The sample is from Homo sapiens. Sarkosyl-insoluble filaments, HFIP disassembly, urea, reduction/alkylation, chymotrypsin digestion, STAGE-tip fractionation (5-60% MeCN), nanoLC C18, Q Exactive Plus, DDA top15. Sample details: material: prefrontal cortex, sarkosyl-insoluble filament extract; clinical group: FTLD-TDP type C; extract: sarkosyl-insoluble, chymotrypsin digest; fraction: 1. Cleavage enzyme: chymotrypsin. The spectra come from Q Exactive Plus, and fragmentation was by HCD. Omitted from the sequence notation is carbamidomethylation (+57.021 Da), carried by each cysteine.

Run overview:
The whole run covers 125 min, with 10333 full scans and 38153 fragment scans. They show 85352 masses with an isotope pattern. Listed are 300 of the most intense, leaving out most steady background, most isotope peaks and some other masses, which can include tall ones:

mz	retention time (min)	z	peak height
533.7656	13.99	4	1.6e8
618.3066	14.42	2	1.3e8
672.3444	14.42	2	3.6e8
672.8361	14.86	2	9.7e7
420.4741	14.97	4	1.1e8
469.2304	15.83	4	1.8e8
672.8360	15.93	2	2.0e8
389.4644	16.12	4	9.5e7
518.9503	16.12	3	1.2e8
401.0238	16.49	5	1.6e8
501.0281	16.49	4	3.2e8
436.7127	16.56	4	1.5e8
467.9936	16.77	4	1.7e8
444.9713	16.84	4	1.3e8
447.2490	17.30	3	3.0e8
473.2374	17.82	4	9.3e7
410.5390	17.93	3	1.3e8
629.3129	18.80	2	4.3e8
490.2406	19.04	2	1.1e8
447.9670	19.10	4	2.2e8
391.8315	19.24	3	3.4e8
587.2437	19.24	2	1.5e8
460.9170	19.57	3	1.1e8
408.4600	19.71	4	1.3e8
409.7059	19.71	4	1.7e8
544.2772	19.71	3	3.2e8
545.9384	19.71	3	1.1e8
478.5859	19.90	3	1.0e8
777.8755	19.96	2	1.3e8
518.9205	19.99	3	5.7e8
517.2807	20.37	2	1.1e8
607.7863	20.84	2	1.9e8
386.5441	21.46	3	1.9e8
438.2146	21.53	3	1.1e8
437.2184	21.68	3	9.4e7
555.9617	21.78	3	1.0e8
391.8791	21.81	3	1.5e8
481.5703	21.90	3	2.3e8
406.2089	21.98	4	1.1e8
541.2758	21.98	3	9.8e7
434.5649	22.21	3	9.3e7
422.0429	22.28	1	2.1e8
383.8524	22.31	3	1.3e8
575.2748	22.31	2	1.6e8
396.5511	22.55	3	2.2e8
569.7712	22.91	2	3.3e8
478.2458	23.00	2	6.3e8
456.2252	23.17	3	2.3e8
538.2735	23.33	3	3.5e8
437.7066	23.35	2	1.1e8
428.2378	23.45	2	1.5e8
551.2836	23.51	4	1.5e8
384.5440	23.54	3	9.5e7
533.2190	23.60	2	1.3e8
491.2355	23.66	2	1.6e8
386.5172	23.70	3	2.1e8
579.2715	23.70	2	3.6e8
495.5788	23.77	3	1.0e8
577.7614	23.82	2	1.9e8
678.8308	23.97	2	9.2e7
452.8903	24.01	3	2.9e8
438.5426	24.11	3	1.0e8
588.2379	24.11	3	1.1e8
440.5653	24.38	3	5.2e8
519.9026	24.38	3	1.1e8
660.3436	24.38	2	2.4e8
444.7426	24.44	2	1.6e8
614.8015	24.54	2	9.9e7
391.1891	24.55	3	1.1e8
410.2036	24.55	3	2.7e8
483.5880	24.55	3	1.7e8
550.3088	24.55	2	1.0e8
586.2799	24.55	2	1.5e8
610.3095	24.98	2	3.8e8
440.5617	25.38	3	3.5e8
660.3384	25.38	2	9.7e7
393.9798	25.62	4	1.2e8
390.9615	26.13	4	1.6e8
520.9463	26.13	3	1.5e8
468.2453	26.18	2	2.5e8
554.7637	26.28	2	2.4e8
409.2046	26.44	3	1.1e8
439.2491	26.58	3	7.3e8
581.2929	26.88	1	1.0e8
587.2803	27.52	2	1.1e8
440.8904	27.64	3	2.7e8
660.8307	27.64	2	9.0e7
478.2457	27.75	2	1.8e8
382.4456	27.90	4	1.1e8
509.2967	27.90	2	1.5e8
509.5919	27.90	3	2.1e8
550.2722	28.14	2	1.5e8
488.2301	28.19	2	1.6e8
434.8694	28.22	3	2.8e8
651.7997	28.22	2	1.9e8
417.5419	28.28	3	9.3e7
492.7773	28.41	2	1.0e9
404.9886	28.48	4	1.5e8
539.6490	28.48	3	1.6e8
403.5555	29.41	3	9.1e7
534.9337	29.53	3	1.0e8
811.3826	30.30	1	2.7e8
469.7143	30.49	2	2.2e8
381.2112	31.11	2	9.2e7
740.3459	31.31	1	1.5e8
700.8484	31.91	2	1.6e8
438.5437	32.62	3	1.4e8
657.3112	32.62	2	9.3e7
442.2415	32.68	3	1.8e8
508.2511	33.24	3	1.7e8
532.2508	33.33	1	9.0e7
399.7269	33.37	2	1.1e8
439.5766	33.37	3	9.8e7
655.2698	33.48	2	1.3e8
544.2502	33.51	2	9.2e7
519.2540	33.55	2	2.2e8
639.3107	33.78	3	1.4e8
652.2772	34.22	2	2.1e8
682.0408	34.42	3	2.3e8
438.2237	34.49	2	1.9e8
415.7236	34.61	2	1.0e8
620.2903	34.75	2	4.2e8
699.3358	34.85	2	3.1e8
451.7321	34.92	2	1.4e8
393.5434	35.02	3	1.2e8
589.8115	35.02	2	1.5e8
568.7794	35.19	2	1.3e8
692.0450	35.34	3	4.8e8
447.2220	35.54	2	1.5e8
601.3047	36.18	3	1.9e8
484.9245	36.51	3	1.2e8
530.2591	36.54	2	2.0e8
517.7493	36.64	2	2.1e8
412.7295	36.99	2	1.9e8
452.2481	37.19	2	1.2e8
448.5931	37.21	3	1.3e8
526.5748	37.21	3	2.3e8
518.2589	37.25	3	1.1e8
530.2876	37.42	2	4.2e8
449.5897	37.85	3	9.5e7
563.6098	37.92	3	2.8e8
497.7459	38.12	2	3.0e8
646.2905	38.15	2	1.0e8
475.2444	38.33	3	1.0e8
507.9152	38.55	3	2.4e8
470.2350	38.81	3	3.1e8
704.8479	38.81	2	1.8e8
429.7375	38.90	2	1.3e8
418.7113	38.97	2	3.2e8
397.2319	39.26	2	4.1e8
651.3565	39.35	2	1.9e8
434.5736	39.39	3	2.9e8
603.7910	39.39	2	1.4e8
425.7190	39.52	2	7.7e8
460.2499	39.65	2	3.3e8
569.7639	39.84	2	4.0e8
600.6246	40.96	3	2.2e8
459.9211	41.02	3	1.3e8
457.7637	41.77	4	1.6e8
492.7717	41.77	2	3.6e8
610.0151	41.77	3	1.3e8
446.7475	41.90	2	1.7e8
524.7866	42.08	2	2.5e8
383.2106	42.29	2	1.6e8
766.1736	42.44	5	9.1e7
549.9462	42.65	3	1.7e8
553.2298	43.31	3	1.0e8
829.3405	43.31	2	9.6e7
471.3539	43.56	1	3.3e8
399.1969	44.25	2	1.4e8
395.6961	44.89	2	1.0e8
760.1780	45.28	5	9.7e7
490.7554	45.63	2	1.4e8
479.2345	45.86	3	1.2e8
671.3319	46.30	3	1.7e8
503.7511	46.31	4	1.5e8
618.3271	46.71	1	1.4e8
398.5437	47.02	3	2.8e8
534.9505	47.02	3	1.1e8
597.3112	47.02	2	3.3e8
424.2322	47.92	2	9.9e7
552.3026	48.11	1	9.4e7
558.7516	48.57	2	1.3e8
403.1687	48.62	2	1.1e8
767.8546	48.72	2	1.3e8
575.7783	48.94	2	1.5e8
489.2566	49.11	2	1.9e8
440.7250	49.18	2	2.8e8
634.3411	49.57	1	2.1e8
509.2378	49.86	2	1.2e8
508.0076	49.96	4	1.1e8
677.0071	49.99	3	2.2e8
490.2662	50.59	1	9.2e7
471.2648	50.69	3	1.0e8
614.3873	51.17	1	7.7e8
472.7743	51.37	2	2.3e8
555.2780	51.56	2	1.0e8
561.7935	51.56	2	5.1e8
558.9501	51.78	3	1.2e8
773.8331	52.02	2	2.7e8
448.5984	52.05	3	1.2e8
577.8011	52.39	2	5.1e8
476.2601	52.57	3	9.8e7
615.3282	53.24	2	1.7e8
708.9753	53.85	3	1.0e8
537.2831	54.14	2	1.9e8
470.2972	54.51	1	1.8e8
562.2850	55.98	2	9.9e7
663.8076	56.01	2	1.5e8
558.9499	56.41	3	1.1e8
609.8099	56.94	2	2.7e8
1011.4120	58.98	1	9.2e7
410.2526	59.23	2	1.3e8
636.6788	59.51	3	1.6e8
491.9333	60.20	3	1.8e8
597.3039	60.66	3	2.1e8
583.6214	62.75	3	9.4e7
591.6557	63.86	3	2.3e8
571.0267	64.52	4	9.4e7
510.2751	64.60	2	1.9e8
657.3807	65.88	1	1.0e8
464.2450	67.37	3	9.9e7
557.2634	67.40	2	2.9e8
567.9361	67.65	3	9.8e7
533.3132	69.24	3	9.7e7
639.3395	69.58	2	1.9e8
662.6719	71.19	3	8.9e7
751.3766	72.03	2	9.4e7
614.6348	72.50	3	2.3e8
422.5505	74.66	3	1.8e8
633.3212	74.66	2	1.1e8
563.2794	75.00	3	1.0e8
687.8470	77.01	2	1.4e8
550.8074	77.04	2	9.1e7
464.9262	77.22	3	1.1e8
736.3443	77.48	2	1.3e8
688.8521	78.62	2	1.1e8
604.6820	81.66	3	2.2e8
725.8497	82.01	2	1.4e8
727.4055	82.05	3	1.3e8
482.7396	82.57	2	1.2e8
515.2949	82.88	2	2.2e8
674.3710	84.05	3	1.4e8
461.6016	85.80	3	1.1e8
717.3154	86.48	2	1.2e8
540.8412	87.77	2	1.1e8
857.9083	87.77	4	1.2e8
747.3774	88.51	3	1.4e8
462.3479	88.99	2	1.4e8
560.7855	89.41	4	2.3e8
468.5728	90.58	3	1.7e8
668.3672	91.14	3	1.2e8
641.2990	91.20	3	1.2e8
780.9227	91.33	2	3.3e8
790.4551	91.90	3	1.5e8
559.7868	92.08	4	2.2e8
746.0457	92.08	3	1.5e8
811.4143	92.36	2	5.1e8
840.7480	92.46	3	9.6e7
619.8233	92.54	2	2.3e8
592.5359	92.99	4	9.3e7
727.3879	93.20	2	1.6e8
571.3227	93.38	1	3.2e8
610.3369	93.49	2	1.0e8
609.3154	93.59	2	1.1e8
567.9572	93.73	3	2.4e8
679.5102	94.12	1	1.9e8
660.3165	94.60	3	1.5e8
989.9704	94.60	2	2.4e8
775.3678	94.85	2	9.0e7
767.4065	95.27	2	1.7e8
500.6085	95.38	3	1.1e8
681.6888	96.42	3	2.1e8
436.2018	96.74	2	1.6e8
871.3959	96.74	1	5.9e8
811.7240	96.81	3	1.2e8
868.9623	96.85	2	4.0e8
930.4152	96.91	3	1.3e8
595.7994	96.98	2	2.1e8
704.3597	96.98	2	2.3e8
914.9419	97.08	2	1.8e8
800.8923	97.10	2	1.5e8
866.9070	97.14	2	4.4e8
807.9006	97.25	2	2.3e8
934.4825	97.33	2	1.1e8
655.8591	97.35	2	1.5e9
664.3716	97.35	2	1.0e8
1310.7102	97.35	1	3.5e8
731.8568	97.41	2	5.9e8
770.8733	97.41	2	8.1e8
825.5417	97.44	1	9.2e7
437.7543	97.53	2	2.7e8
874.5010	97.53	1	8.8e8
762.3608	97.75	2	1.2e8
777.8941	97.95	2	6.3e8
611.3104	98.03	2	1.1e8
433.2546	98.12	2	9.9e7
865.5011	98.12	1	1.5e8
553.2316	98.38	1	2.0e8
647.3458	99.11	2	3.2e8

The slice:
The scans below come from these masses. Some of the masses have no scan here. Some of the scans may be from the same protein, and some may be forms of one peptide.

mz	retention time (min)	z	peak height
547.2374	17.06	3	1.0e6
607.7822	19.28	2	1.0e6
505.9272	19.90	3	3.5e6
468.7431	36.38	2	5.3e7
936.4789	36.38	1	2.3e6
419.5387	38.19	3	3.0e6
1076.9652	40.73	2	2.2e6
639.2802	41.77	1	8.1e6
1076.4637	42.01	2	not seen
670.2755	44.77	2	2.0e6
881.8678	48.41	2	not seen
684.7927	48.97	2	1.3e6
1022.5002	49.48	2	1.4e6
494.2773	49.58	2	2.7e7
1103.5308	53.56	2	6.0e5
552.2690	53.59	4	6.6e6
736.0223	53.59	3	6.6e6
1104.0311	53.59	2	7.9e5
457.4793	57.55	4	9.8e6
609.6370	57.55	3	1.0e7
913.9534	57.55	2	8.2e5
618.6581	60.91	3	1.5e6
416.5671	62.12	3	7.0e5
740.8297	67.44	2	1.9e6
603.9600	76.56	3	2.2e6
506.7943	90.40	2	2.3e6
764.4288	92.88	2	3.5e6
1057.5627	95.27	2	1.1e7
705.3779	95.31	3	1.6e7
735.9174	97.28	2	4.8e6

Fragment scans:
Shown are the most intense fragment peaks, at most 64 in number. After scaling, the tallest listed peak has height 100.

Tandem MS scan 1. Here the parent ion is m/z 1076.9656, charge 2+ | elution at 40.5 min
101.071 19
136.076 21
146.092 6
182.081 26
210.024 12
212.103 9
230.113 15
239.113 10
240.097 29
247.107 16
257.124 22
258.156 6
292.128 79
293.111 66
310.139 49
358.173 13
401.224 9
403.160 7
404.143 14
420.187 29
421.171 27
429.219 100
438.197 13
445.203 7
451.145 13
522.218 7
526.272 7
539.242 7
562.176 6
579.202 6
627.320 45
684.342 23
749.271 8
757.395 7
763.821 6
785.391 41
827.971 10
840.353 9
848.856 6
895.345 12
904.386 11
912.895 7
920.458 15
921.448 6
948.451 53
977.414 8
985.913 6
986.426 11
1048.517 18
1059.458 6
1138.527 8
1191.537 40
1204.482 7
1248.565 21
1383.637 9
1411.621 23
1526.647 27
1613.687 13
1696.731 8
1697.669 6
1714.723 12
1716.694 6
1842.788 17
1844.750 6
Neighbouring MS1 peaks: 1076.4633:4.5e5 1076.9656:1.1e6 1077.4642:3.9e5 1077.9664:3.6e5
Peptide matches: {"RTGNPTGTYQN(+0.98)GYDSTQQY via the M+1 peak": "probable, 90%"}
Peak identities: 182.08 y1; 310.14 y2; 438.20 y3; 539.24 y4; 1204.48 y10; 258.16 b2; 429.22 b4; 526.27 b5; 627.32 b6; 684.34 b7; 785.39 b8; 948.45 b9; 1191.54 b11; 1248.57 b12; 1411.62 b13; 1526.65 b14; 763.82 b14 2+; 1613.69 b15; 1714.72 b16; 1842.79 b17; 292.13 y2-H2O; 293.11 y2-NH3; 420.19 y3-H2O; 421.17 y3-NH3; 522.22 y4-NH3; 1696.73 b16-H2O; 848.86 b16-H2O 2+; 912.90 b17-H2O 2+; 977.41 b18-NH3 2+; 401.22 a4; 757.40 a8; 920.46 a9; 212.10 internal NP; 230.11 internal TQ; 257.12 internal QQ; 358.17 internal TQQ; 445.20 internal STQQ; 451.15 internal N(+0.98)GYD; 101.07 imm Q; 136.08 imm Y

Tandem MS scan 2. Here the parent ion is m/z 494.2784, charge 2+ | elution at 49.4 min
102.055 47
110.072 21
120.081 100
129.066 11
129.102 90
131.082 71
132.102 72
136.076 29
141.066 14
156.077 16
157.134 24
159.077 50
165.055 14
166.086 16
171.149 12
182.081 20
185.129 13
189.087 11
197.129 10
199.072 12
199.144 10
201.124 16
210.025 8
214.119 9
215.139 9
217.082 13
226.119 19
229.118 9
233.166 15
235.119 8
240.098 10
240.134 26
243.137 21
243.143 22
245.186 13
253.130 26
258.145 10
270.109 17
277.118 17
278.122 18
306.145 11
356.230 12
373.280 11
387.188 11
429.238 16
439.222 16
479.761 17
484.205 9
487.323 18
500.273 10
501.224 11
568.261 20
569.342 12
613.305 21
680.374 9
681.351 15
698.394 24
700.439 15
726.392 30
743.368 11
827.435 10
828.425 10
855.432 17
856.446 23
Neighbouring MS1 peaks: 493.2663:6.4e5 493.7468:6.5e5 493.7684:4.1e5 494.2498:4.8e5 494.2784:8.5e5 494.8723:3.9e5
Peptide matches: {"ASENVNKLL": "secure, 99%"}
Peak identities: 132.10 y1; 245.19 y2; 373.28 y3; 487.32 y4; 700.44 y6; 159.08 b2; 501.22 b5; 743.37 b7; 856.45 b8; 141.07 b2-H2O; 270.11 b3-H2O; 484.21 b5-NH3; 131.08 a2; 356.23 internal NKL; 102.06 imm E

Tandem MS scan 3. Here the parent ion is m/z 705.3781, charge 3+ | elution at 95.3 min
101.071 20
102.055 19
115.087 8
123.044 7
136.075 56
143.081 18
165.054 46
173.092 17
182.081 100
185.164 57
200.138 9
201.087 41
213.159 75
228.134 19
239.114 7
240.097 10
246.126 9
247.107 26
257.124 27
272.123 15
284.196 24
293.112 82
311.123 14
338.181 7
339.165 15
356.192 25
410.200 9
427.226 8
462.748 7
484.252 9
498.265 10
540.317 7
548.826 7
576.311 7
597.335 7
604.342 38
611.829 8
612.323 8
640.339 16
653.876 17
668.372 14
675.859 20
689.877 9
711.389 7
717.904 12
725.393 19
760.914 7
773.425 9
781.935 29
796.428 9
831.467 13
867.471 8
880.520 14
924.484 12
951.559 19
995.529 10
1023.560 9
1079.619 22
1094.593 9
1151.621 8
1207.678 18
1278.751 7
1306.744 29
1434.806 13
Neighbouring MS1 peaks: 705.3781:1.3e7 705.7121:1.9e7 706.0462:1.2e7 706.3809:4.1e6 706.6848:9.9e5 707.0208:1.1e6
Peptide matches: {"VLAPTRELAQQVQQVAAEY": "secure, 99%"}
Peak identities: 182.08 y1; 311.12 y2; 213.16 b2; 284.20 b3; 880.52 b8; 951.56 b9; 1079.62 b10; 540.32 b10 2+; 1207.68 b11; 604.34 b11 2+; 1306.74 b12; 653.88 b12 2+; 1434.81 b13; 717.90 b13 2+; 781.94 b14 2+; 831.47 b15 2+; 293.11 y2-H2O; 773.43 b14-NH3 2+; 185.16 a2; 1278.75 a12; 115.09 internal AA-CO; 143.08 internal AA; 173.09 internal AE-CO; 200.14 internal QV-CO; 201.09 internal AE; 228.13 internal QV; 257.12 internal QQ; 272.12 internal AAE; 356.19 internal QQV; 427.23 internal AQQV; 484.25 internal PTRE; 597.34 internal PTREL; 668.37 internal PTRELA; 101.07 imm Q; 102.06 imm E; 136.08 imm Y

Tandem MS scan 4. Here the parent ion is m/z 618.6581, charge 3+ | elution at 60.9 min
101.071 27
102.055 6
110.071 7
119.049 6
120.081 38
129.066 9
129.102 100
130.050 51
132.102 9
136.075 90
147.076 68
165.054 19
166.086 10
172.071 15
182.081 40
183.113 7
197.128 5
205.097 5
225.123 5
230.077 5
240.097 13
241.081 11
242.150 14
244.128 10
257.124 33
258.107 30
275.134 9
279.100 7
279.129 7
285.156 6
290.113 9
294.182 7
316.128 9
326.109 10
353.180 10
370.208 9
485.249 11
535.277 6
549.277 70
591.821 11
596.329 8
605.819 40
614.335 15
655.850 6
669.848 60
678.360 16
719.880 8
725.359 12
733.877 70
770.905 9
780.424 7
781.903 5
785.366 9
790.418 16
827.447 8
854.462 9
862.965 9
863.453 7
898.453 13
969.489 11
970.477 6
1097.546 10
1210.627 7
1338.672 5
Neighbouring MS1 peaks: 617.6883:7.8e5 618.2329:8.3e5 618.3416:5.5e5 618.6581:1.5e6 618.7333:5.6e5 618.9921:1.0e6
Peptide matches: {"EQLSSVIQDMAVRQHL": "probable, 90%", "SFREQHLAQLQQLQQ": "outside chance, 5%"}
More than one sequence is compatible with the scan.
Peak identities under the best match: 132.10 y1; 854.46 y7; 969.49 y8; 485.25 y8 2+; 1097.55 y9; 549.28 y9 2+; 1210.63 y10; 605.82 y10 2+; 258.11 b2; 733.88 y13-NH3 2+; 790.42 y14-NH3 2+; 240.10 b2-H2O; 241.08 b2-NH3; 353.18 b3-H2O; 102.06 a1; 101.07 imm Q; 110.07 imm H

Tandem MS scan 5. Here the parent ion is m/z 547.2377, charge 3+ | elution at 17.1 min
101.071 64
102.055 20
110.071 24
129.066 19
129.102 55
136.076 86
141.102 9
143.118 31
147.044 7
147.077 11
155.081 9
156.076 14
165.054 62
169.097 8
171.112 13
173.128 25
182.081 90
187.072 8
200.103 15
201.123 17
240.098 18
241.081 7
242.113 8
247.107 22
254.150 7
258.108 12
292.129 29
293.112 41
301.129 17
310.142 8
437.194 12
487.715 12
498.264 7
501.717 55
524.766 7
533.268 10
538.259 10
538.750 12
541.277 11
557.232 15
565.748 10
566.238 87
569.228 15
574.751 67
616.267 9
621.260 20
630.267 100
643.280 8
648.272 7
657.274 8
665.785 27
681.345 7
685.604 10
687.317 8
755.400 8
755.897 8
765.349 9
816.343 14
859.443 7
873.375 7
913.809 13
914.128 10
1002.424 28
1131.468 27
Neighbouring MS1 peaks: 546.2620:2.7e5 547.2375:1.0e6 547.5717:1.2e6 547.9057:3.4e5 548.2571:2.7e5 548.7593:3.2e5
Peptide matches: {"YHRETEGEEQAQY": "secure, 99%"}
Peak identities: 182.08 y1; 310.14 y2; 301.13 b2; 687.32 b5; 437.19 b7 2+; 1002.42 b8; 501.72 b8 2+; 1131.47 b9; 566.24 b9 2+; 630.27 b10 2+; 665.79 b11 2+; 292.13 y2-H2O; 293.11 y2-NH3; 557.23 b9-H2O 2+; 657.27 b11-NH3 2+; 187.07 internal EG; 200.10 internal QA; 240.10 internal EQ-H2O; 258.11 internal EQ; 101.07 imm Q; 102.06 imm E; 110.07 imm H; 136.08 imm Y

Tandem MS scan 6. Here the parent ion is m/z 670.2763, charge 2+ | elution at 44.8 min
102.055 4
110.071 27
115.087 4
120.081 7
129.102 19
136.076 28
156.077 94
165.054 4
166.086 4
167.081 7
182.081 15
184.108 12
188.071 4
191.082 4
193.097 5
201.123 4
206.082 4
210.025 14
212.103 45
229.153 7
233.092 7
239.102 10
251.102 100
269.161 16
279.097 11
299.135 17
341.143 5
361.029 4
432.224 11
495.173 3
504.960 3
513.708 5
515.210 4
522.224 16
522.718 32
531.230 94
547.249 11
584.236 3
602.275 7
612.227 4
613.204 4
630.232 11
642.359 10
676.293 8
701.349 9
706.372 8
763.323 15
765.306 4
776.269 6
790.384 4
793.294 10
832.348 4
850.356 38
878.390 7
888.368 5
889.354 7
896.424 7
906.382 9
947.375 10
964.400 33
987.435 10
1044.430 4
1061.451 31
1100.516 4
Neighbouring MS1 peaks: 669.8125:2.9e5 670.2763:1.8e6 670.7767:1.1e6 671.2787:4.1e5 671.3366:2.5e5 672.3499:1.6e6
Peptide matches: {"DYPNSSEDYIH": "secure, 99%"}
Peak identities: 156.08 y1; 269.16 y2; 432.22 y3; 547.25 y4; 676.29 y5; 763.32 y6; 850.36 y7; 964.40 y8; 1061.45 y9; 531.23 y9 2+; 279.10 b2; 793.29 b7; 832.35 y7-H2O; 947.38 y8-NH3; 1044.43 y9-NH3; 522.22 y9-H2O 2+; 522.72 y9-NH3 2+; 776.27 b7-NH3; 251.10 a2; 765.31 a7; 184.11 internal PN-CO; 212.10 internal PN; 299.14 internal PNS; 495.17 internal SEDY; 515.21 internal PNSSE; 630.23 internal PNSSED; 102.06 imm E; 110.07 imm H; 136.08 imm Y

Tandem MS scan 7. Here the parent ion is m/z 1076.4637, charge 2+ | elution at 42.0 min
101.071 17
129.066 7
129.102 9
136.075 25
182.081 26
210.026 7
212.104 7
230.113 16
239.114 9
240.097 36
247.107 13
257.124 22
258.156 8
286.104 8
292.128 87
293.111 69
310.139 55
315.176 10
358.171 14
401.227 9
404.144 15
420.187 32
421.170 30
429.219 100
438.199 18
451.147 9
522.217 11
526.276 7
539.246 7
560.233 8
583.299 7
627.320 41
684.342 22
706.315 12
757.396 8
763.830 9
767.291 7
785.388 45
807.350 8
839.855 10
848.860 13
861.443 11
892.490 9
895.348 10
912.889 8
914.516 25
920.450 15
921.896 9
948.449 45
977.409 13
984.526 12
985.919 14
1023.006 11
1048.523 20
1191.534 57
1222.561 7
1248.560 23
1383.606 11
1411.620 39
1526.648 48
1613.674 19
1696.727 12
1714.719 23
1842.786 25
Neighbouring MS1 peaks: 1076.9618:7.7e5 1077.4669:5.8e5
Peptide matches: {"RTGNPTGTYQN(+0.98)GYDSTQQY": "secure, 98%"}
Peak identities: 182.08 y1; 310.14 y2; 438.20 y3; 539.25 y4; 258.16 b2; 315.18 b3; 429.22 b4; 526.28 b5; 627.32 b6; 684.34 b7; 785.39 b8; 948.45 b9; 1191.53 b11; 1248.56 b12; 1411.62 b13; 706.32 b13 2+; 1526.65 b14; 763.83 b14 2+; 1613.67 b15; 807.35 b15 2+; 1714.72 b16; 1842.79 b17; 921.90 b17 2+; 985.92 b18 2+; 292.13 y2-H2O; 293.11 y2-NH3; 420.19 y3-H2O; 421.17 y3-NH3; 522.22 y4-NH3; 1696.73 b16-H2O; 848.86 b16-H2O 2+; 912.89 b17-H2O 2+; 977.41 b18-NH3 2+; 401.23 a4; 757.40 a8; 212.10 internal NP; 230.11 internal TQ; 257.12 internal QQ; 358.17 internal TQQ; 451.15 internal N(+0.98)GYD; 101.07 imm Q; 136.08 imm Y

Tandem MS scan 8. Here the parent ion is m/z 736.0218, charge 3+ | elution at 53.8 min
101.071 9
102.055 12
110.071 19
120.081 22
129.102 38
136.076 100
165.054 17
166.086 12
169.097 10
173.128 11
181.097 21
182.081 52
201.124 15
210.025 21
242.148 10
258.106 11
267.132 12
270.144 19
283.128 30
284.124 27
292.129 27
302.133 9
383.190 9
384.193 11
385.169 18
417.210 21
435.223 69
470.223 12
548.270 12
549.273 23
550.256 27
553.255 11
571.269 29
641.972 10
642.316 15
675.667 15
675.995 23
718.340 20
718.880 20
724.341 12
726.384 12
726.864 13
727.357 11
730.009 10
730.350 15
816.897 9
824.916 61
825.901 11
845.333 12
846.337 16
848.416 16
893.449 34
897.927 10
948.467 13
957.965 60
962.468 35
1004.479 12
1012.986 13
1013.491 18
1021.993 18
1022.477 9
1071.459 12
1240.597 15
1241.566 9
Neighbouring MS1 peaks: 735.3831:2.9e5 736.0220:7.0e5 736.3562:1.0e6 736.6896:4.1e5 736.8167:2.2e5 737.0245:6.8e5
Peptide matches: {"YQEHPDLARRTAQEVETY": "probable, 90%"}
Peak identities: 182.08 y1; 283.13 y2; 718.88 y12 2+; 824.92 y14 2+; 893.45 y15 2+; 957.97 y16 2+; 1021.99 y17 2+; 292.13 b2; 848.42 b14 2+; 962.47 b16 2+; 1012.99 b17 2+; 1013.49 y17-NH3 2+; 1004.48 b17-NH3 2+; 730.01 parent-H2O 3+; 730.35 parent-NH3 3+; 258.11 internal QE; 101.07 imm Q; 102.06 imm E; 110.07 imm H; 136.08 imm Y

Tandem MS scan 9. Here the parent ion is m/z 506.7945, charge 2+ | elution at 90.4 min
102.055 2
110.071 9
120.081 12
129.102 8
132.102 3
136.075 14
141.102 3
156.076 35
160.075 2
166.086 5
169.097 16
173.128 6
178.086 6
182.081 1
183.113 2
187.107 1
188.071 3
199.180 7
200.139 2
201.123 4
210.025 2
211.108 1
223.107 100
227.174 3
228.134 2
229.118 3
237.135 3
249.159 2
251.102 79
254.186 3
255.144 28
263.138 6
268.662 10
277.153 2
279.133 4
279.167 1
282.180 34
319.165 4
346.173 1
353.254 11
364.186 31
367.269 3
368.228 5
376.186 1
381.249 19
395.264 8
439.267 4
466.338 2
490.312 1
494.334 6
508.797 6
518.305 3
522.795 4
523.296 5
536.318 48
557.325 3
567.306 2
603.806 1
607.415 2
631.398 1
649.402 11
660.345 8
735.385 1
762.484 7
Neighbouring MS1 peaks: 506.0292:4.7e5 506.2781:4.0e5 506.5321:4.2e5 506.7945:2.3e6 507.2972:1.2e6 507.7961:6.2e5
Peptide matches: {"SYLLPAIVH": "secure, 99%"}
Peak identities: 156.08 y1; 255.14 y2; 368.23 y3; 439.27 y4; 536.32 y5; 268.66 y5 2+; 649.40 y6; 762.48 y7; 251.10 b2; 364.19 b3; 237.14 y2-H2O; 346.17 b3-H2O; 223.11 a2; 141.10 internal PA-CO; 169.10 internal PA; 199.18 internal LL-CO; 227.17 internal LL; 249.16 internal YL-CO; 277.15 internal YL; 282.18 internal LPA; 381.25 internal PAIV; 395.26 internal LLPA; 110.07 imm H; 136.08 imm Y

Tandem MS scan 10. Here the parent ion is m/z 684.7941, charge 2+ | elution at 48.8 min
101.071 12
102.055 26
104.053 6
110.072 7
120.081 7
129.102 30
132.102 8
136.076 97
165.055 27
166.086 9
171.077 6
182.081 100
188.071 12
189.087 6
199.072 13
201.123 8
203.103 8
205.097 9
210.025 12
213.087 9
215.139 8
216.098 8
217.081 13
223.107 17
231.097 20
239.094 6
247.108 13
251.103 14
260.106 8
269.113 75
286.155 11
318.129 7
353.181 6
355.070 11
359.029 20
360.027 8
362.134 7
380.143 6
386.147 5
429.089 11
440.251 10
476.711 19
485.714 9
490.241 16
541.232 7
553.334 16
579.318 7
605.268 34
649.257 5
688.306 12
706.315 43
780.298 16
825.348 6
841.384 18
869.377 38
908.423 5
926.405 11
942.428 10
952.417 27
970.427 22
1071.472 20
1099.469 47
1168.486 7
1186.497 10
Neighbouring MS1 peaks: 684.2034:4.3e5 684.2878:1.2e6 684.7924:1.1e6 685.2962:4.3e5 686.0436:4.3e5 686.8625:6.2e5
Peptide matches: {"RFADDTYTESY via the M+1 peak": "secure, 99%"}
Peak identities: 182.08 y1; 269.11 y2; 490.24 b4; 605.27 b5; 706.32 b6; 869.38 b7; 970.43 b8; 485.71 b8 2+; 1099.47 b9; 1186.50 b10; 251.10 y2-H2O; 380.14 y3-H2O; 688.31 b6-H2O; 952.42 b8-H2O; 476.71 b8-H2O 2+; 541.23 b9-H2O 2+; 1168.49 b10-H2O; 841.38 a7; 942.43 a8; 1071.47 a9; 189.09 internal DT-CO; 199.07 internal DT-H2O; 203.10 internal TE-CO; 213.09 internal TE-H2O; 217.08 internal DT; 231.10 internal TE; 318.13 internal TES; 102.06 imm E; 120.08 imm F; 136.08 imm Y

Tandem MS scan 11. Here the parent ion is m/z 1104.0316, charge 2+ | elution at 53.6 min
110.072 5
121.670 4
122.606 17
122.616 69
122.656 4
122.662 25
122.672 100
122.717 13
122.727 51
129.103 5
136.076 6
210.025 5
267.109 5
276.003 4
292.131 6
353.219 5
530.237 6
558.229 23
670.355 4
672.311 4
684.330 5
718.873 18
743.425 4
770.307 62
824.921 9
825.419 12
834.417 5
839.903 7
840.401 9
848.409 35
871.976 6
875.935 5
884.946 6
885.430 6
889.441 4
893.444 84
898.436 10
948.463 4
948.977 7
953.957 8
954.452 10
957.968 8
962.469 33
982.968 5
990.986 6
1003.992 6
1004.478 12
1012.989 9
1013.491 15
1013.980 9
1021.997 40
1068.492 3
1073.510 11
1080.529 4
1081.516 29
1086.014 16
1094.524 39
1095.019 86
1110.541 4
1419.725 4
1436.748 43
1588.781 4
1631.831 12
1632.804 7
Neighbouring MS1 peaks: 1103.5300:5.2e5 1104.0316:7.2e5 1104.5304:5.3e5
Peptide matches: {"YQEHPDLARRTAQEVETY via the M+1 peak": "secure, 99%"}
Peak identities: 1436.75 y12; 718.87 y12 2+; 824.92 y14 2+; 893.44 y15 2+; 957.97 y16 2+; 1022.00 y17 2+; 292.13 b2; 558.23 b4; 770.31 b6; 1110.54 b9; 848.41 b14 2+; 962.47 b16 2+; 1012.99 b17 2+; 1419.73 y12-NH3; 884.95 y15-NH3 2+; 948.98 y16-H2O 2+; 1013.49 y17-NH3 2+; 839.90 b14-NH3 2+; 889.44 b15-NH3 2+; 953.96 b16-NH3 2+; 1003.99 b17-H2O 2+; 1004.48 b17-NH3 2+; 530.24 a4; 1094.52 parent-H2O 2+; 1095.02 parent-NH3 2+; 267.11 internal EH; 110.07 imm H; 136.08 imm Y; 825.42 y14 2+ isotope; 840.40 b14-NH3 2+ isotope; 954.45 b16-NH3 2+ isotope

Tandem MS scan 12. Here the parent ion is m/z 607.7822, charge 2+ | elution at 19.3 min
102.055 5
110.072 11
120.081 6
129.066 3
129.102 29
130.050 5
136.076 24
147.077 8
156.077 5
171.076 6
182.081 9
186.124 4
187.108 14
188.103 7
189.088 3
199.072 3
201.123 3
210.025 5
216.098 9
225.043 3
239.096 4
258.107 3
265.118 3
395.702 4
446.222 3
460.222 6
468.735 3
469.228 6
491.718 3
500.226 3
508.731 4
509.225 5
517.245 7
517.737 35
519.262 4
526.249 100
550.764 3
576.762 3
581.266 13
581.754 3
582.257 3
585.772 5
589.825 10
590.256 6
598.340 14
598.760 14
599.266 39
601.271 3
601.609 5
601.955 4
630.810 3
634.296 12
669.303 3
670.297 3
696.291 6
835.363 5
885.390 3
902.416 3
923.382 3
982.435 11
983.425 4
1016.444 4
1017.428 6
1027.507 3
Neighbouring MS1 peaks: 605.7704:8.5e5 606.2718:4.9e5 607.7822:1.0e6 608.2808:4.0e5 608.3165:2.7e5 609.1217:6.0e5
Peptide matches: {"NTFRDRENY": "secure, 98%"}
Peak identities: 182.08 y1; 581.27 y4; 696.29 y5; 500.23 y7 2+; 550.76 y8 2+; 216.10 b2; 519.26 b4; 634.30 b5; 395.70 b6 2+; 460.22 b7 2+; 517.25 b8 2+; 835.36 y6-NH3; 982.44 y7-NH3; 491.72 y7-NH3 2+; 199.07 b2-NH3; 902.42 b7-NH3; 1016.44 b8-NH3; 508.73 b8-NH3 2+; 188.10 a2; 599.27 parent-NH3 2+; 102.06 imm E; 120.08 imm F; 136.08 imm Y

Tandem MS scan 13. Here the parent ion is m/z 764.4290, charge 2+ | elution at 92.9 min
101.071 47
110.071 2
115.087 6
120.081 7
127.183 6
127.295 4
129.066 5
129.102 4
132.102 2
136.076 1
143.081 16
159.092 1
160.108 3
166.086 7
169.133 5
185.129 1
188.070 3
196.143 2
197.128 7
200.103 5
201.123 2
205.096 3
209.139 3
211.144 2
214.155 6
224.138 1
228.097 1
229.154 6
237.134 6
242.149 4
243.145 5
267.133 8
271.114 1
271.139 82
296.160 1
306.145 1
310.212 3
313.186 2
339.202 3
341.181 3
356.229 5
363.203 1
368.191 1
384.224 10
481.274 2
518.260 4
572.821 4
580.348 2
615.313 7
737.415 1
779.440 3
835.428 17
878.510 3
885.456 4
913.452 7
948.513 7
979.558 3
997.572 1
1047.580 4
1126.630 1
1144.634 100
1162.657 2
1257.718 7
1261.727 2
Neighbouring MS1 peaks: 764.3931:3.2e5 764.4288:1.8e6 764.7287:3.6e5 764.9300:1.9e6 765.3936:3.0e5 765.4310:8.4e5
Peptide matches: {"AAQLPVLPRSEVTF": "secure, 99%"}
Peak identities: 166.09 y1; 267.13 y2; 835.43 y7; 948.51 y8; 1047.58 y9; 1144.63 y10; 572.82 y10 2+; 1257.72 y11; 143.08 b2; 271.14 b3; 384.22 b4; 481.27 b5; 580.35 b6; 1162.66 b11; 1261.73 b12; 1126.63 y10-H2O; 115.09 a2; 243.15 a3; 356.23 a4; 169.13 internal PV-CO; 197.13 internal PV; 200.10 internal AQ; 201.12 internal VT; 211.14 internal LP; 214.16 internal QL-CO; 242.15 internal QL; 310.21 internal LPV; 313.19 internal AQL; 339.20 internal QLP; 101.07 imm Q; 120.08 imm F

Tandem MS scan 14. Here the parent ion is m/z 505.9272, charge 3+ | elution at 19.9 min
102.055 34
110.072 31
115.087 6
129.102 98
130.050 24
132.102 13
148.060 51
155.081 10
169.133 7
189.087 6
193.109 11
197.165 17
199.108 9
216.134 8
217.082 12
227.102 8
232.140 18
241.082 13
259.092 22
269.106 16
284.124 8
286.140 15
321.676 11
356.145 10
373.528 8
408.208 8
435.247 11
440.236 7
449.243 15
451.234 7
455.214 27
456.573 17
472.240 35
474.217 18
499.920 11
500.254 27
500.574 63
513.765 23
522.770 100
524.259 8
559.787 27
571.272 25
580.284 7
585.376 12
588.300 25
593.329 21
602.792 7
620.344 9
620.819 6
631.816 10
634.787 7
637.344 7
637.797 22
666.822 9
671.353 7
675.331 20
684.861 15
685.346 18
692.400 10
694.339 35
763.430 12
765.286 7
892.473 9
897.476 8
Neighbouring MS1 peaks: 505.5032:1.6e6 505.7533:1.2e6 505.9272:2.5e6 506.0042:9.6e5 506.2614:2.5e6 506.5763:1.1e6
Peptide matches: {"KIDDIRKPGESEE": "secure, 99%"}
Peak identities: 148.06 y1; 522.77 y9 2+; 580.28 y10 2+; 637.80 y11 2+; 694.34 y12 2+; 472.24 b4; 620.34 b11 2+; 684.86 b12 2+; 130.05 y1-H2O; 259.09 y2-H2O; 513.77 y9-H2O 2+; 571.27 y10-H2O 2+; 455.21 b4-NH3; 499.92 parent-H2O 3+; 500.25 parent-NH3 3+; 284.12 internal PGE; 102.06 imm E

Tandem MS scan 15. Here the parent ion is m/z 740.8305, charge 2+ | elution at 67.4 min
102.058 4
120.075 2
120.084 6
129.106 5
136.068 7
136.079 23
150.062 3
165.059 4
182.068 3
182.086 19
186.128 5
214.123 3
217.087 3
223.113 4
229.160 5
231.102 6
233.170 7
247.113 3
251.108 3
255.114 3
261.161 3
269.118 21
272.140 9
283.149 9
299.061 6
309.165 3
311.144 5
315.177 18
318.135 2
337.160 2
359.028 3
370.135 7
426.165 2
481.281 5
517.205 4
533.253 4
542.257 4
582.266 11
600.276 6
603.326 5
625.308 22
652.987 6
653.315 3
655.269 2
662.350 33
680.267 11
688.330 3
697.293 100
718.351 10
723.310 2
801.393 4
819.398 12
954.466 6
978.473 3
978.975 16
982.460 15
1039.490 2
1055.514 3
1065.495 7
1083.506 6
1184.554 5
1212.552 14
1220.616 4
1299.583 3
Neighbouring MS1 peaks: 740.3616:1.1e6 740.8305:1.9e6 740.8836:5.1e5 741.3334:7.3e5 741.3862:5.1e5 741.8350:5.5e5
Peptide matches: {"LRFADDTYTESY": "secure, 99%"}
Peak identities: 603.33 b5; 718.35 b6; 819.40 b7; 982.46 b8; 1083.51 b9; 542.26 b9 2+; 1212.55 b10; 1299.58 b11; 801.39 b7-H2O; 1065.50 b9-H2O; 533.25 b9-H2O 2+; 954.47 a8; 1055.51 a9; 1184.55 a10

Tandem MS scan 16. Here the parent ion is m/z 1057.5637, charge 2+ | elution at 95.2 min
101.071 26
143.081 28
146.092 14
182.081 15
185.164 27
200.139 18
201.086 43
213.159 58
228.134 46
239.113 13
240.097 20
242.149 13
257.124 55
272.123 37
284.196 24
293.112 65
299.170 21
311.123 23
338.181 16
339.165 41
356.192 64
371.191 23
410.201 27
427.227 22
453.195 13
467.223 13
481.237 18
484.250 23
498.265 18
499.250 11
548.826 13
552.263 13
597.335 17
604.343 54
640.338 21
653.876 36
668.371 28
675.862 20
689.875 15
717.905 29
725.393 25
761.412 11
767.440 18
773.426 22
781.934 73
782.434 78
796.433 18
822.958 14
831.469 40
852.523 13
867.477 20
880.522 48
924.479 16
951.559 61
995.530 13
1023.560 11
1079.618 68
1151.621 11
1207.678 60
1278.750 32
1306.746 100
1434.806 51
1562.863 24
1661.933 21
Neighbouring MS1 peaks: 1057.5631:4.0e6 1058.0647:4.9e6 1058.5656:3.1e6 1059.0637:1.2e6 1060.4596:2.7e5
Same neutral mass as scan 3, in a different charge state and at about the same time. Recurring here: scan 3's b12, b12 2+, b13, b13 2+, b14 2+, b15 2+, y1 and y2.
Peptide matches: {"VLAPTRELAQQVQQVAAEY": "secure, 99%"}
Peak identities: 182.08 y1; 311.12 y2; 453.20 y4; 552.26 y5; 213.16 b2; 284.20 b3; 767.44 b7; 880.52 b8; 951.56 b9; 1079.62 b10; 1207.68 b11; 604.34 b11 2+; 1306.75 b12; 653.88 b12 2+; 1434.81 b13; 717.91 b13 2+; 1562.86 b14; 781.93 b14 2+; 1661.93 b15; 831.47 b15 2+; 293.11 y2-H2O; 773.43 b14-NH3 2+; 822.96 b15-NH3 2+; 185.16 a2; 852.52 a8; 1278.75 a12; 143.08 internal AA; 200.14 internal QV-CO; 201.09 internal AE; 228.13 internal QV; 242.15 internal VAA; 257.12 internal QQ; 272.12 internal AAE; 299.17 internal QVA; 356.19 internal QQV; 371.19 internal VAAE; 427.23 internal AQQV; 484.25 internal PTRE; 597.34 internal PTREL; 668.37 internal PTRELA; 101.07 imm Q; 782.43 b14 2+ isotope

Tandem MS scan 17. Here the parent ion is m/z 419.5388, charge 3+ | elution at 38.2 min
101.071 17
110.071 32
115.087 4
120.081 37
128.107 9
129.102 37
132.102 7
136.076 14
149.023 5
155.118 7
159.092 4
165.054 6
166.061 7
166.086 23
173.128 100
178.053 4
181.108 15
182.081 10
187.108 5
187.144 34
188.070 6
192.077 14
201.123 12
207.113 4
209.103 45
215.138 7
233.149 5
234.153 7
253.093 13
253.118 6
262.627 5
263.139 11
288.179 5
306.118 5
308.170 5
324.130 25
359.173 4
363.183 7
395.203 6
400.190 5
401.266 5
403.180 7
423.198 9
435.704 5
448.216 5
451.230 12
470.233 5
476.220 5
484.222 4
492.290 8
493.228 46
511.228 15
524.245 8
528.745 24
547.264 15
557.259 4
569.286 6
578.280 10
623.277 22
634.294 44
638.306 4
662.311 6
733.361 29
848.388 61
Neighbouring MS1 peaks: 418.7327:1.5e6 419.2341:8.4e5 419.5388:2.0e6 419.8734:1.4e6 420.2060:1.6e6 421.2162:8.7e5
Peptide matches: {"TVAHDVSARDW": "secure, 99%"}
Peak identities: 476.22 y3; 547.26 y4; 634.29 y5; 733.36 y6; 848.39 y7; 493.23 y8 2+; 528.75 y9 2+; 578.28 y10 2+; 201.12 b2; 524.25 b5; 262.63 b5 2+; 484.22 y8-H2O 2+; 173.13 a2; 181.11 internal AH-CO; 187.11 internal VS; 209.10 internal AH; 253.09 internal HD; 308.17 internal VAH; 324.13 internal AHD; 423.20 internal VAHD; 110.07 imm H; 159.09 imm W

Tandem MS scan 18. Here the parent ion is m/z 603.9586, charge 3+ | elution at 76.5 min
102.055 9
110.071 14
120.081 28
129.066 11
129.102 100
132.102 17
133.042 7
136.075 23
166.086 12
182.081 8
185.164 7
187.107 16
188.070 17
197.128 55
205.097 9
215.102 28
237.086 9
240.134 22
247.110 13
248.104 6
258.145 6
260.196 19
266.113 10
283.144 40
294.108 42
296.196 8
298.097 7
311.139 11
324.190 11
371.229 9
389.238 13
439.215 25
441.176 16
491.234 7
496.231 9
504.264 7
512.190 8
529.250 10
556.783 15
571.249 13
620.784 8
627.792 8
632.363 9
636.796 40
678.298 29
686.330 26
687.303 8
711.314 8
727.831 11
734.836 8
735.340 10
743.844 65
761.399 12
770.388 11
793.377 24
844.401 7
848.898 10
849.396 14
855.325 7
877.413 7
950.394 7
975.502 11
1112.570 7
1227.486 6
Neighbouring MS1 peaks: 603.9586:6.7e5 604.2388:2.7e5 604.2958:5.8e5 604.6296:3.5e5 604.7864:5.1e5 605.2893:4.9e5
Peptide matches: {"(-17.03)-QIVDVCHDVEKDEKL": "secure, 99%"}
Peak identities: 132.10 y1; 260.20 y2; 389.24 y3; 504.26 y4; 632.36 y5; 761.40 y6; 975.50 y8; 1112.57 y9; 556.78 y9 2+; 636.80 y10 2+; 686.33 y11 2+; 743.84 y12 2+; 496.23 y12 3+; 793.38 y13 2+; 529.25 y13 3+; 324.19 b3; 439.22 b4; 950.39 b8; 711.31 b12 2+; 371.23 y3-H2O; 627.79 y10-H2O 2+; 734.84 y12-H2O 2+; 735.34 y12-NH3 2+; 197.13 a2; 296.20 a3; 187.11 internal VD-CO; 215.10 internal VD; 240.13 internal EK-H2O; 258.15 internal EK; 298.10 internal CH; 512.19 internal DVCH; 102.06 imm E; 110.07 imm H; 133.04 imm C(cam)

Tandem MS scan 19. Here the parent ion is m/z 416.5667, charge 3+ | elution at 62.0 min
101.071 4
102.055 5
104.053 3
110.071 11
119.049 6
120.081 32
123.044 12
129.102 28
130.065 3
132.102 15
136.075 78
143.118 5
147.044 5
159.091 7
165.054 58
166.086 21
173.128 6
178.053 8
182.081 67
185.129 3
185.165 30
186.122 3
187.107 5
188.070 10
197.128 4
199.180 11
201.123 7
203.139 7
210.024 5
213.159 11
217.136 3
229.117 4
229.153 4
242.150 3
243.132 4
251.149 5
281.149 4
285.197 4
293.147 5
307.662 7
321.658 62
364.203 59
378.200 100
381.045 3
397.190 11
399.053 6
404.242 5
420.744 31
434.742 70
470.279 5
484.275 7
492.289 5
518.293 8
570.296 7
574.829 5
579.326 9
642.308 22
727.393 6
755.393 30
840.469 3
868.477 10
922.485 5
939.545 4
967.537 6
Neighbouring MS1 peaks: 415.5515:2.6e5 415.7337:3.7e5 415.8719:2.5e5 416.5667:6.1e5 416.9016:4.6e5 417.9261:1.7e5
Peptide matches: {"YRGAHGIIVVY": "secure, 99%"}
Peak identities: 182.08 y1; 281.15 y2; 293.15 b5 2+; 642.31 b6; 321.66 b6 2+; 755.39 b7; 378.20 b7 2+; 868.48 b8; 434.74 b8 2+; 967.54 b9; 484.28 b9 2+; 727.39 a7; 939.55 a9; 185.17 internal IV-CO; 213.16 internal IV; 110.07 imm H; 136.08 imm Y

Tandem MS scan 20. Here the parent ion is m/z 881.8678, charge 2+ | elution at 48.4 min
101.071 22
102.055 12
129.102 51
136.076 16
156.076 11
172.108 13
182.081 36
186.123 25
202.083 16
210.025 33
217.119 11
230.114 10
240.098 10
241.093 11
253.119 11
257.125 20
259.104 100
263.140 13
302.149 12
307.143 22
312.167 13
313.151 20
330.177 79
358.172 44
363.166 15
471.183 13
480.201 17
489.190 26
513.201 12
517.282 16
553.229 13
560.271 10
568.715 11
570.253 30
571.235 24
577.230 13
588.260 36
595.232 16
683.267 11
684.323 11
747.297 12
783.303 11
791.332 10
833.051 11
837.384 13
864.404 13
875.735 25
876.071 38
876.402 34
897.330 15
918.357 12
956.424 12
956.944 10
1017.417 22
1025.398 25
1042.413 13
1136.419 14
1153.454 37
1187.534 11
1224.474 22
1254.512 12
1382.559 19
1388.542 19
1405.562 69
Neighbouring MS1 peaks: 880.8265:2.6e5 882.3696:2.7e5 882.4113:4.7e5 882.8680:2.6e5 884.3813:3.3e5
Peptide matches: {"GSNVPN(+0.98)MHNGMNQQAY": "outside chance, 35%", "GSNVPNMHN(+0.98)GMNQQAY": "outside chance, 35%", "GSNVPNMHNGMN(+0.98)QQAY": "outside chance, 15%", "other": "outside chance, 15%"}
Localization is not certain.
Peak identities under the best match: 182.08 y1; 253.12 y2; 1405.56 y12; 259.10 b3; 358.17 b4; 570.25 b6; 1254.51 b12; 1382.56 b13; 791.33 b15 2+; 363.17 y3-H2O; 1388.54 y12-NH3; 241.09 b3-H2O; 553.23 b6-NH3; 683.27 b13-NH3 2+; 747.30 b14-NH3 2+; 330.18 a4; 595.23 internal PN(+0.98)MHN; 101.07 imm Q; 136.08 imm Y

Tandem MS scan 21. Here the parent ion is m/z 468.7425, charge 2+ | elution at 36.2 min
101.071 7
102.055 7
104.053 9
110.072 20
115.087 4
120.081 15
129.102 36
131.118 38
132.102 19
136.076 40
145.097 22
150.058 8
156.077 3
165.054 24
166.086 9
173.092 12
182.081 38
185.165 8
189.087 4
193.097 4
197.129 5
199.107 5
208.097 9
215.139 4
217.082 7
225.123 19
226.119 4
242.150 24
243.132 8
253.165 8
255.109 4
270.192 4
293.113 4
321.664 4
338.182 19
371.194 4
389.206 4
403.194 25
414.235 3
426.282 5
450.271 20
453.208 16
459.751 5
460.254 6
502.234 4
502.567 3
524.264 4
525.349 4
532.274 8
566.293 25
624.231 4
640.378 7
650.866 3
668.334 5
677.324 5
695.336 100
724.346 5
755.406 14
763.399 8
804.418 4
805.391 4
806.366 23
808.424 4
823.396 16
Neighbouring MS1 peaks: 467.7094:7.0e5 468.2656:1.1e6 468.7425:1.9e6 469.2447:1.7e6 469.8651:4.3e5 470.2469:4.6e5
Peptide matches: {"LQEIDRY": "secure, 99%"}
Peak identities: 182.08 y1; 338.18 y2; 453.21 y3; 566.29 y4; 695.34 y5; 823.40 y6; 242.15 b2; 371.19 b3; 755.41 b6; 677.32 y5-H2O; 805.39 y6-H2O; 806.37 y6-NH3; 403.19 y6-H2O 2+; 225.12 b2-NH3; 215.14 internal EI-CO; 243.13 internal EI; 101.07 imm Q; 102.06 imm E; 136.08 imm Y

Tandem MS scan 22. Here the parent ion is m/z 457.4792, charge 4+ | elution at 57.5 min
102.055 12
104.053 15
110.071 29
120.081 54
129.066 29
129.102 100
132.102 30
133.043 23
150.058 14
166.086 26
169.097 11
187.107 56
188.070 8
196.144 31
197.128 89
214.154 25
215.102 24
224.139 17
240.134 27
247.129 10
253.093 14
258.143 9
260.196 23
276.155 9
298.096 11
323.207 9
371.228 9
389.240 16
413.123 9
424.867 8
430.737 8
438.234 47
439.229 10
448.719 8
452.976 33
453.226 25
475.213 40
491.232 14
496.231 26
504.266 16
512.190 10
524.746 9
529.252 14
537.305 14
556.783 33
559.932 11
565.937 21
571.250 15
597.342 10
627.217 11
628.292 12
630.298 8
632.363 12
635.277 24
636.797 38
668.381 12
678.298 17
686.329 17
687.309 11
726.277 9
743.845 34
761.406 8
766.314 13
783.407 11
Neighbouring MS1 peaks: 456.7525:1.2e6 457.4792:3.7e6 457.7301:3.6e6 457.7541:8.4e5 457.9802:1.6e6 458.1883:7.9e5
Against scan 18, this peptide measures about 17.03 Da heavier. Shared peaks include that scan's y5, y6, y9 2+, y10 2+, y11 2+, y12 2+, y12 3+ and y13 3+.
Peptide matches: {"QIVDVCHDVEKDEKL": "secure, 99%"}
Peak identities: 132.10 y1; 260.20 y2; 389.24 y3; 504.27 y4; 632.36 y5; 761.41 y6; 430.74 y7 2+; 556.78 y9 2+; 636.80 y10 2+; 424.87 y10 3+; 686.33 y11 2+; 743.85 y12 2+; 496.23 y12 3+; 529.25 y13 3+; 565.94 b14 3+; 371.23 y3-H2O; 224.14 b2-H2O; 323.21 b3-H2O; 438.23 b4-H2O; 537.31 b5-H2O; 475.21 b8-H2O 2+; 524.75 b9-H2O 2+; 214.15 a2; 452.98 parent-H2O 4+; 453.23 parent-NH3 4+; 187.11 internal VD-CO; 215.10 internal VD; 240.13 internal EK-H2O; 253.09 internal HD; 258.14 internal EK; 298.10 internal CH; 413.12 internal CHD; 512.19 internal DVCH; 102.06 imm E; 110.07 imm H; 133.04 imm C(cam)

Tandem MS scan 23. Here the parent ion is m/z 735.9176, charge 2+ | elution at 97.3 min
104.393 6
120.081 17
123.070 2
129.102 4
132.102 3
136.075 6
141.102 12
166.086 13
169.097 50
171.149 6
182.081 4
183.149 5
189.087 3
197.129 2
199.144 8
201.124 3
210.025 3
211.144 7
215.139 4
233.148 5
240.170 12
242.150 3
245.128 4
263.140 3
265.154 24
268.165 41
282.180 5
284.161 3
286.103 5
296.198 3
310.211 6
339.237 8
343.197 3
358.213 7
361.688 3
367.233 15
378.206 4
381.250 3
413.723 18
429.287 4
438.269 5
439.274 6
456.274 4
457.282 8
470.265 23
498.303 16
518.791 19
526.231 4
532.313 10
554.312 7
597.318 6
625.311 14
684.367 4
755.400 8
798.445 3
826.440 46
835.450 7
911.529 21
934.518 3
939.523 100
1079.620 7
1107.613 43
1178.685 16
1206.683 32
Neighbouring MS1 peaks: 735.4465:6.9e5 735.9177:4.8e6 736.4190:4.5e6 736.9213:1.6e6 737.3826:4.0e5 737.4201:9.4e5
Peptide matches: {"RLLDGEAALPAVVF": "secure, 99%"}
Peak identities: 166.09 y1; 265.15 y2; 532.31 y5; 498.30 b4; 684.37 b6; 755.40 b7; 378.21 b7 2+; 826.44 b8; 413.72 b8 2+; 939.52 b9; 470.27 b9 2+; 518.79 b10 2+; 1107.61 b11; 554.31 b11 2+; 1206.68 b12; 798.45 a8; 911.53 a9; 1079.62 a11; 1178.69 a12; 141.10 internal PA-CO; 169.10 internal PA; 171.15 internal VV-CO; 183.15 internal LP-CO; 199.14 internal VV; 211.14 internal LP; 268.17 internal PAV; 282.18 internal ALP; 367.23 internal PAVV; 381.25 internal LPAV; 120.08 imm F

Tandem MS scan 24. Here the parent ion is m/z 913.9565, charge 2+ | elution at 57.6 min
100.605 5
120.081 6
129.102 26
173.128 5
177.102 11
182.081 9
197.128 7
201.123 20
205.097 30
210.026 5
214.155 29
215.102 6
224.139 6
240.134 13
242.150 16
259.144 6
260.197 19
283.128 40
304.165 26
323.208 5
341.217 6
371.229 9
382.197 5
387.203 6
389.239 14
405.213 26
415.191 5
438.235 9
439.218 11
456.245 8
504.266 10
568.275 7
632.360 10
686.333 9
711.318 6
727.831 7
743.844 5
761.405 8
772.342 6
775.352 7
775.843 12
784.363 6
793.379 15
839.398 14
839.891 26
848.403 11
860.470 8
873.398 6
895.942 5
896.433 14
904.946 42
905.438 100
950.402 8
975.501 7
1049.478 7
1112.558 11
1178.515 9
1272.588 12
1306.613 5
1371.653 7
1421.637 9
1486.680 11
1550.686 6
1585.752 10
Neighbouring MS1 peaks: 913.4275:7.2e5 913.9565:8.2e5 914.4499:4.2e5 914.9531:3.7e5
The same neutral mass as scan 22, in a different charge state and at about the same time. Shared peaks include scan 22's y2, y3, y4, y5, y6, y11 2+ and y12 2+.
Peptide matches: {"QIVDVCHDVEKDEKL": "probable, 90%"}
Peak identities: 260.20 y2; 389.24 y3; 504.27 y4; 632.36 y5; 761.41 y6; 860.47 y7; 975.50 y8; 1112.56 y9; 1272.59 y10; 1371.65 y11; 686.33 y11 2+; 1486.68 y12; 743.84 y12 2+; 1585.75 y13; 793.38 y13 2+; 242.15 b2; 341.22 b3; 456.25 b4; 848.40 b14 2+; 371.23 y3-H2O; 224.14 b2-H2O; 323.21 b3-H2O; 438.24 b4-H2O; 439.22 b4-NH3; 950.40 b8-NH3; 1049.48 b9-NH3; 1178.52 b10-NH3; 1306.61 b11-NH3; 1421.64 b12-NH3; 711.32 b12-NH3 2+; 1550.69 b13-NH3; 775.35 b13-H2O 2+; 775.84 b13-NH3 2+; 839.40 b14-H2O 2+; 839.89 b14-NH3 2+; 214.16 a2; 904.95 parent-H2O 2+; 905.44 parent-NH3 2+; 215.10 internal VD

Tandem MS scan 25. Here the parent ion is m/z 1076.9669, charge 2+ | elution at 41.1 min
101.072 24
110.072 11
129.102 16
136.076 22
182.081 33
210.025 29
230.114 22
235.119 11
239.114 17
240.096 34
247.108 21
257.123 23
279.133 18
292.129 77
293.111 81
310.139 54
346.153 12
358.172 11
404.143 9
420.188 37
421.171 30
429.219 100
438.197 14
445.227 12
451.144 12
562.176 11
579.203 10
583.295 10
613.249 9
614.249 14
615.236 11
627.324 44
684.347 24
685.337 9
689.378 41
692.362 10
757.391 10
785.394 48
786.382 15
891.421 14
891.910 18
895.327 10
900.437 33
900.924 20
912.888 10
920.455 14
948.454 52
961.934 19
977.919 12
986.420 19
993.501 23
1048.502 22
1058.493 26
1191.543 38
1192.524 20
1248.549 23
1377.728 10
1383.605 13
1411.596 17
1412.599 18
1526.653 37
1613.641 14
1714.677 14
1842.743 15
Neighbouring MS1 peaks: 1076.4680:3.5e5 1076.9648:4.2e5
Peptide matches: {"RTGNPTGTYQN(+0.98)GYDSTQQY via the M+1 peak": "probable, 90%"}
Peak identities: 182.08 y1; 310.14 y2; 438.20 y3; 429.22 b4; 627.32 b6; 684.35 b7; 785.39 b8; 948.45 b9; 1191.54 b11; 1248.55 b12; 1411.60 b13; 1526.65 b14; 292.13 y2-H2O; 293.11 y2-NH3; 420.19 y3-H2O; 421.17 y3-NH3; 1058.49 b10-H2O; 912.89 b17-H2O 2+; 757.39 a8; 920.46 a9; 230.11 internal TQ; 257.12 internal QQ; 358.17 internal TQQ; 451.14 internal N(+0.98)GYD; 101.07 imm Q; 136.08 imm Y; 1412.60 b13 isotope

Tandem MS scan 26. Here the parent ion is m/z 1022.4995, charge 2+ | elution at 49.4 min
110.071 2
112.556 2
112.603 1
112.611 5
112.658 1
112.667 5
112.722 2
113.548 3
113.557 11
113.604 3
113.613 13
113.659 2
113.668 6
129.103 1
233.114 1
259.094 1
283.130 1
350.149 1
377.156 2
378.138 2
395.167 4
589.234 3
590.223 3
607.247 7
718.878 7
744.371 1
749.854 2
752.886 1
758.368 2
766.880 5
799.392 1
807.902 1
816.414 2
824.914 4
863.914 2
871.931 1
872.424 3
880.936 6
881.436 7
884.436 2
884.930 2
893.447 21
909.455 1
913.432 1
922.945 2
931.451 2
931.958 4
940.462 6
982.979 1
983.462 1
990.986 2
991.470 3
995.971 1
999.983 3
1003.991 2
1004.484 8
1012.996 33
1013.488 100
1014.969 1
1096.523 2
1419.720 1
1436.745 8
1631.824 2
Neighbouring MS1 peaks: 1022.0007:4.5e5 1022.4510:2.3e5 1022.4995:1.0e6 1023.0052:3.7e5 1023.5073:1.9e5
Peptide matches: {"QEHPDLARRTAQEVETY via the M+1 peak": "secure, 99%"}
Peak identities: 283.13 y2; 1096.52 y9; 1436.75 y12; 718.88 y12 2+; 824.91 y14 2+; 893.45 y15 2+; 395.17 b3; 607.25 b5; 766.88 b13 2+; 1631.82 b14; 816.41 b14 2+; 880.94 b15 2+; 1419.72 y12-NH3; 884.44 y15-H2O 2+; 884.93 y15-NH3 2+; 377.16 b3-H2O; 378.14 b3-NH3; 589.23 b5-H2O; 590.22 b5-NH3; 758.37 b13-NH3 2+; 807.90 b14-NH3 2+; 871.93 b15-H2O 2+; 872.42 b15-NH3 2+; 922.95 b16-NH3 2+; 1013.00 parent-H2O 2+; 1013.49 parent-NH3 2+; 110.07 imm H; 881.44 b15 2+ isotope

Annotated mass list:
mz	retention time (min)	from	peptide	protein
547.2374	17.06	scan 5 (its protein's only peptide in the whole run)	YHRETEGEEQAQY	KCNA2 (rests on one peptide)
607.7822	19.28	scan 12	NTFRDRENY	DDX5
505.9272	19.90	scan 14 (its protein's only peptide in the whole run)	KIDDIRKPGESEE	CCT5 (rests on one peptide)
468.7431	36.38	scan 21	LQEIDRY	RAB1B (or a close relative)
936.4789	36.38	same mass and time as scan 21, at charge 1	LQEIDRY	RAB1B (or a close relative)
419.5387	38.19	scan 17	TVAHDVSARDW	FAHD2A (or a close relative)
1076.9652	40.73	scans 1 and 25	RTGNPTGTYQN(+0.98)GYDSTQQY via the M+1 peak	DDX5
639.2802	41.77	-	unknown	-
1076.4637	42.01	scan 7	RTGNPTGTYQN(+0.98)GYDSTQQY	DDX5
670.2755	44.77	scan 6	DYPNSSEDYIH	DDX5
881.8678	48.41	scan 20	GSNVPN(+0.98)MHNGMNQQAY (site uncertain)	DDX5
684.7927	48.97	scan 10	RFADDTYTESY via the M+1 peak	RAB1B (or a close relative)
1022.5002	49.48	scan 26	QEHPDLARRTAQEVETY via the M+1 peak	DDX5
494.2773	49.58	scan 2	ASENVNKLL	RAB1B (or a close relative)
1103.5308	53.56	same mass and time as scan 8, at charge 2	YQEHPDLARRTAQEVETY	DDX5
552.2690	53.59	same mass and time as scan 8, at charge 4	YQEHPDLARRTAQEVETY	DDX5
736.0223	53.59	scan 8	YQEHPDLARRTAQEVETY	DDX5
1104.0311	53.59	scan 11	YQEHPDLARRTAQEVETY via the M+1 peak	DDX5
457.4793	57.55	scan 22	QIVDVCHDVEKDEKL	DDX5
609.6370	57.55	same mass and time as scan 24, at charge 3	QIVDVCHDVEKDEKL	DDX5
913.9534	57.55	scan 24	QIVDVCHDVEKDEKL	DDX5
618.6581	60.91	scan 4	EQLSSVIQDMAVRQHL	ABHD11
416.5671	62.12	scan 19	YRGAHGIIVVY	RAB1B (or a close relative)
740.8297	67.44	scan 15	LRFADDTYTESY	RAB1B (or a close relative)
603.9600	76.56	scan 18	(-17.03)-QIVDVCHDVEKDEKL	DDX5
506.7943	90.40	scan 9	SYLLPAIVH	DDX5
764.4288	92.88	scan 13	AAQLPVLPRSEVTF	FAHD2A
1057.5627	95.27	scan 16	VLAPTRELAQQVQQVAAEY	DDX5
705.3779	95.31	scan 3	VLAPTRELAQQVQQVAAEY	DDX5
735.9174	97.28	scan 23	RLLDGEAALPAVVF	ABHD11

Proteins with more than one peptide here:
- Scans 1, 3, 6, 7, 8, 9, 11, 12, 16, 18, 20, 22, 24, 25 and 26: 9 peptides of Probable ATP-dependent RNA helicase DDX5 (DDX5, P17844). These scans cover residues 59-76, 147-155, 172-190, 315-329, 417-427, 506-514 and 559-593 of its 614 residues.
- Scans 2, 10, 15, 19 and 21: 5 peptides of Ras-related protein Rab-1B (RAB1B, Q9H0U4). These scans cover residues 26-37, 78-88 and 103-118 of its 201 residues. Each could also come from a close relative.
- Scans 4 and 23: 2 peptides of sn-1-specific diacylglycerol lipase ABHD11 (ABHD11, Q8NFV4). These scans cover residues 49-62 and 195-210 of its 306 residues.
- Scans 13 and 17: 2 peptides of Oxaloacetate tautomerase FAHD2A, mitochondrial (FAHD2A, Q96GK7). These scans cover residues 85-98 and 186-196 of its 314 residues. 1 of the peptides could also come from a close relative.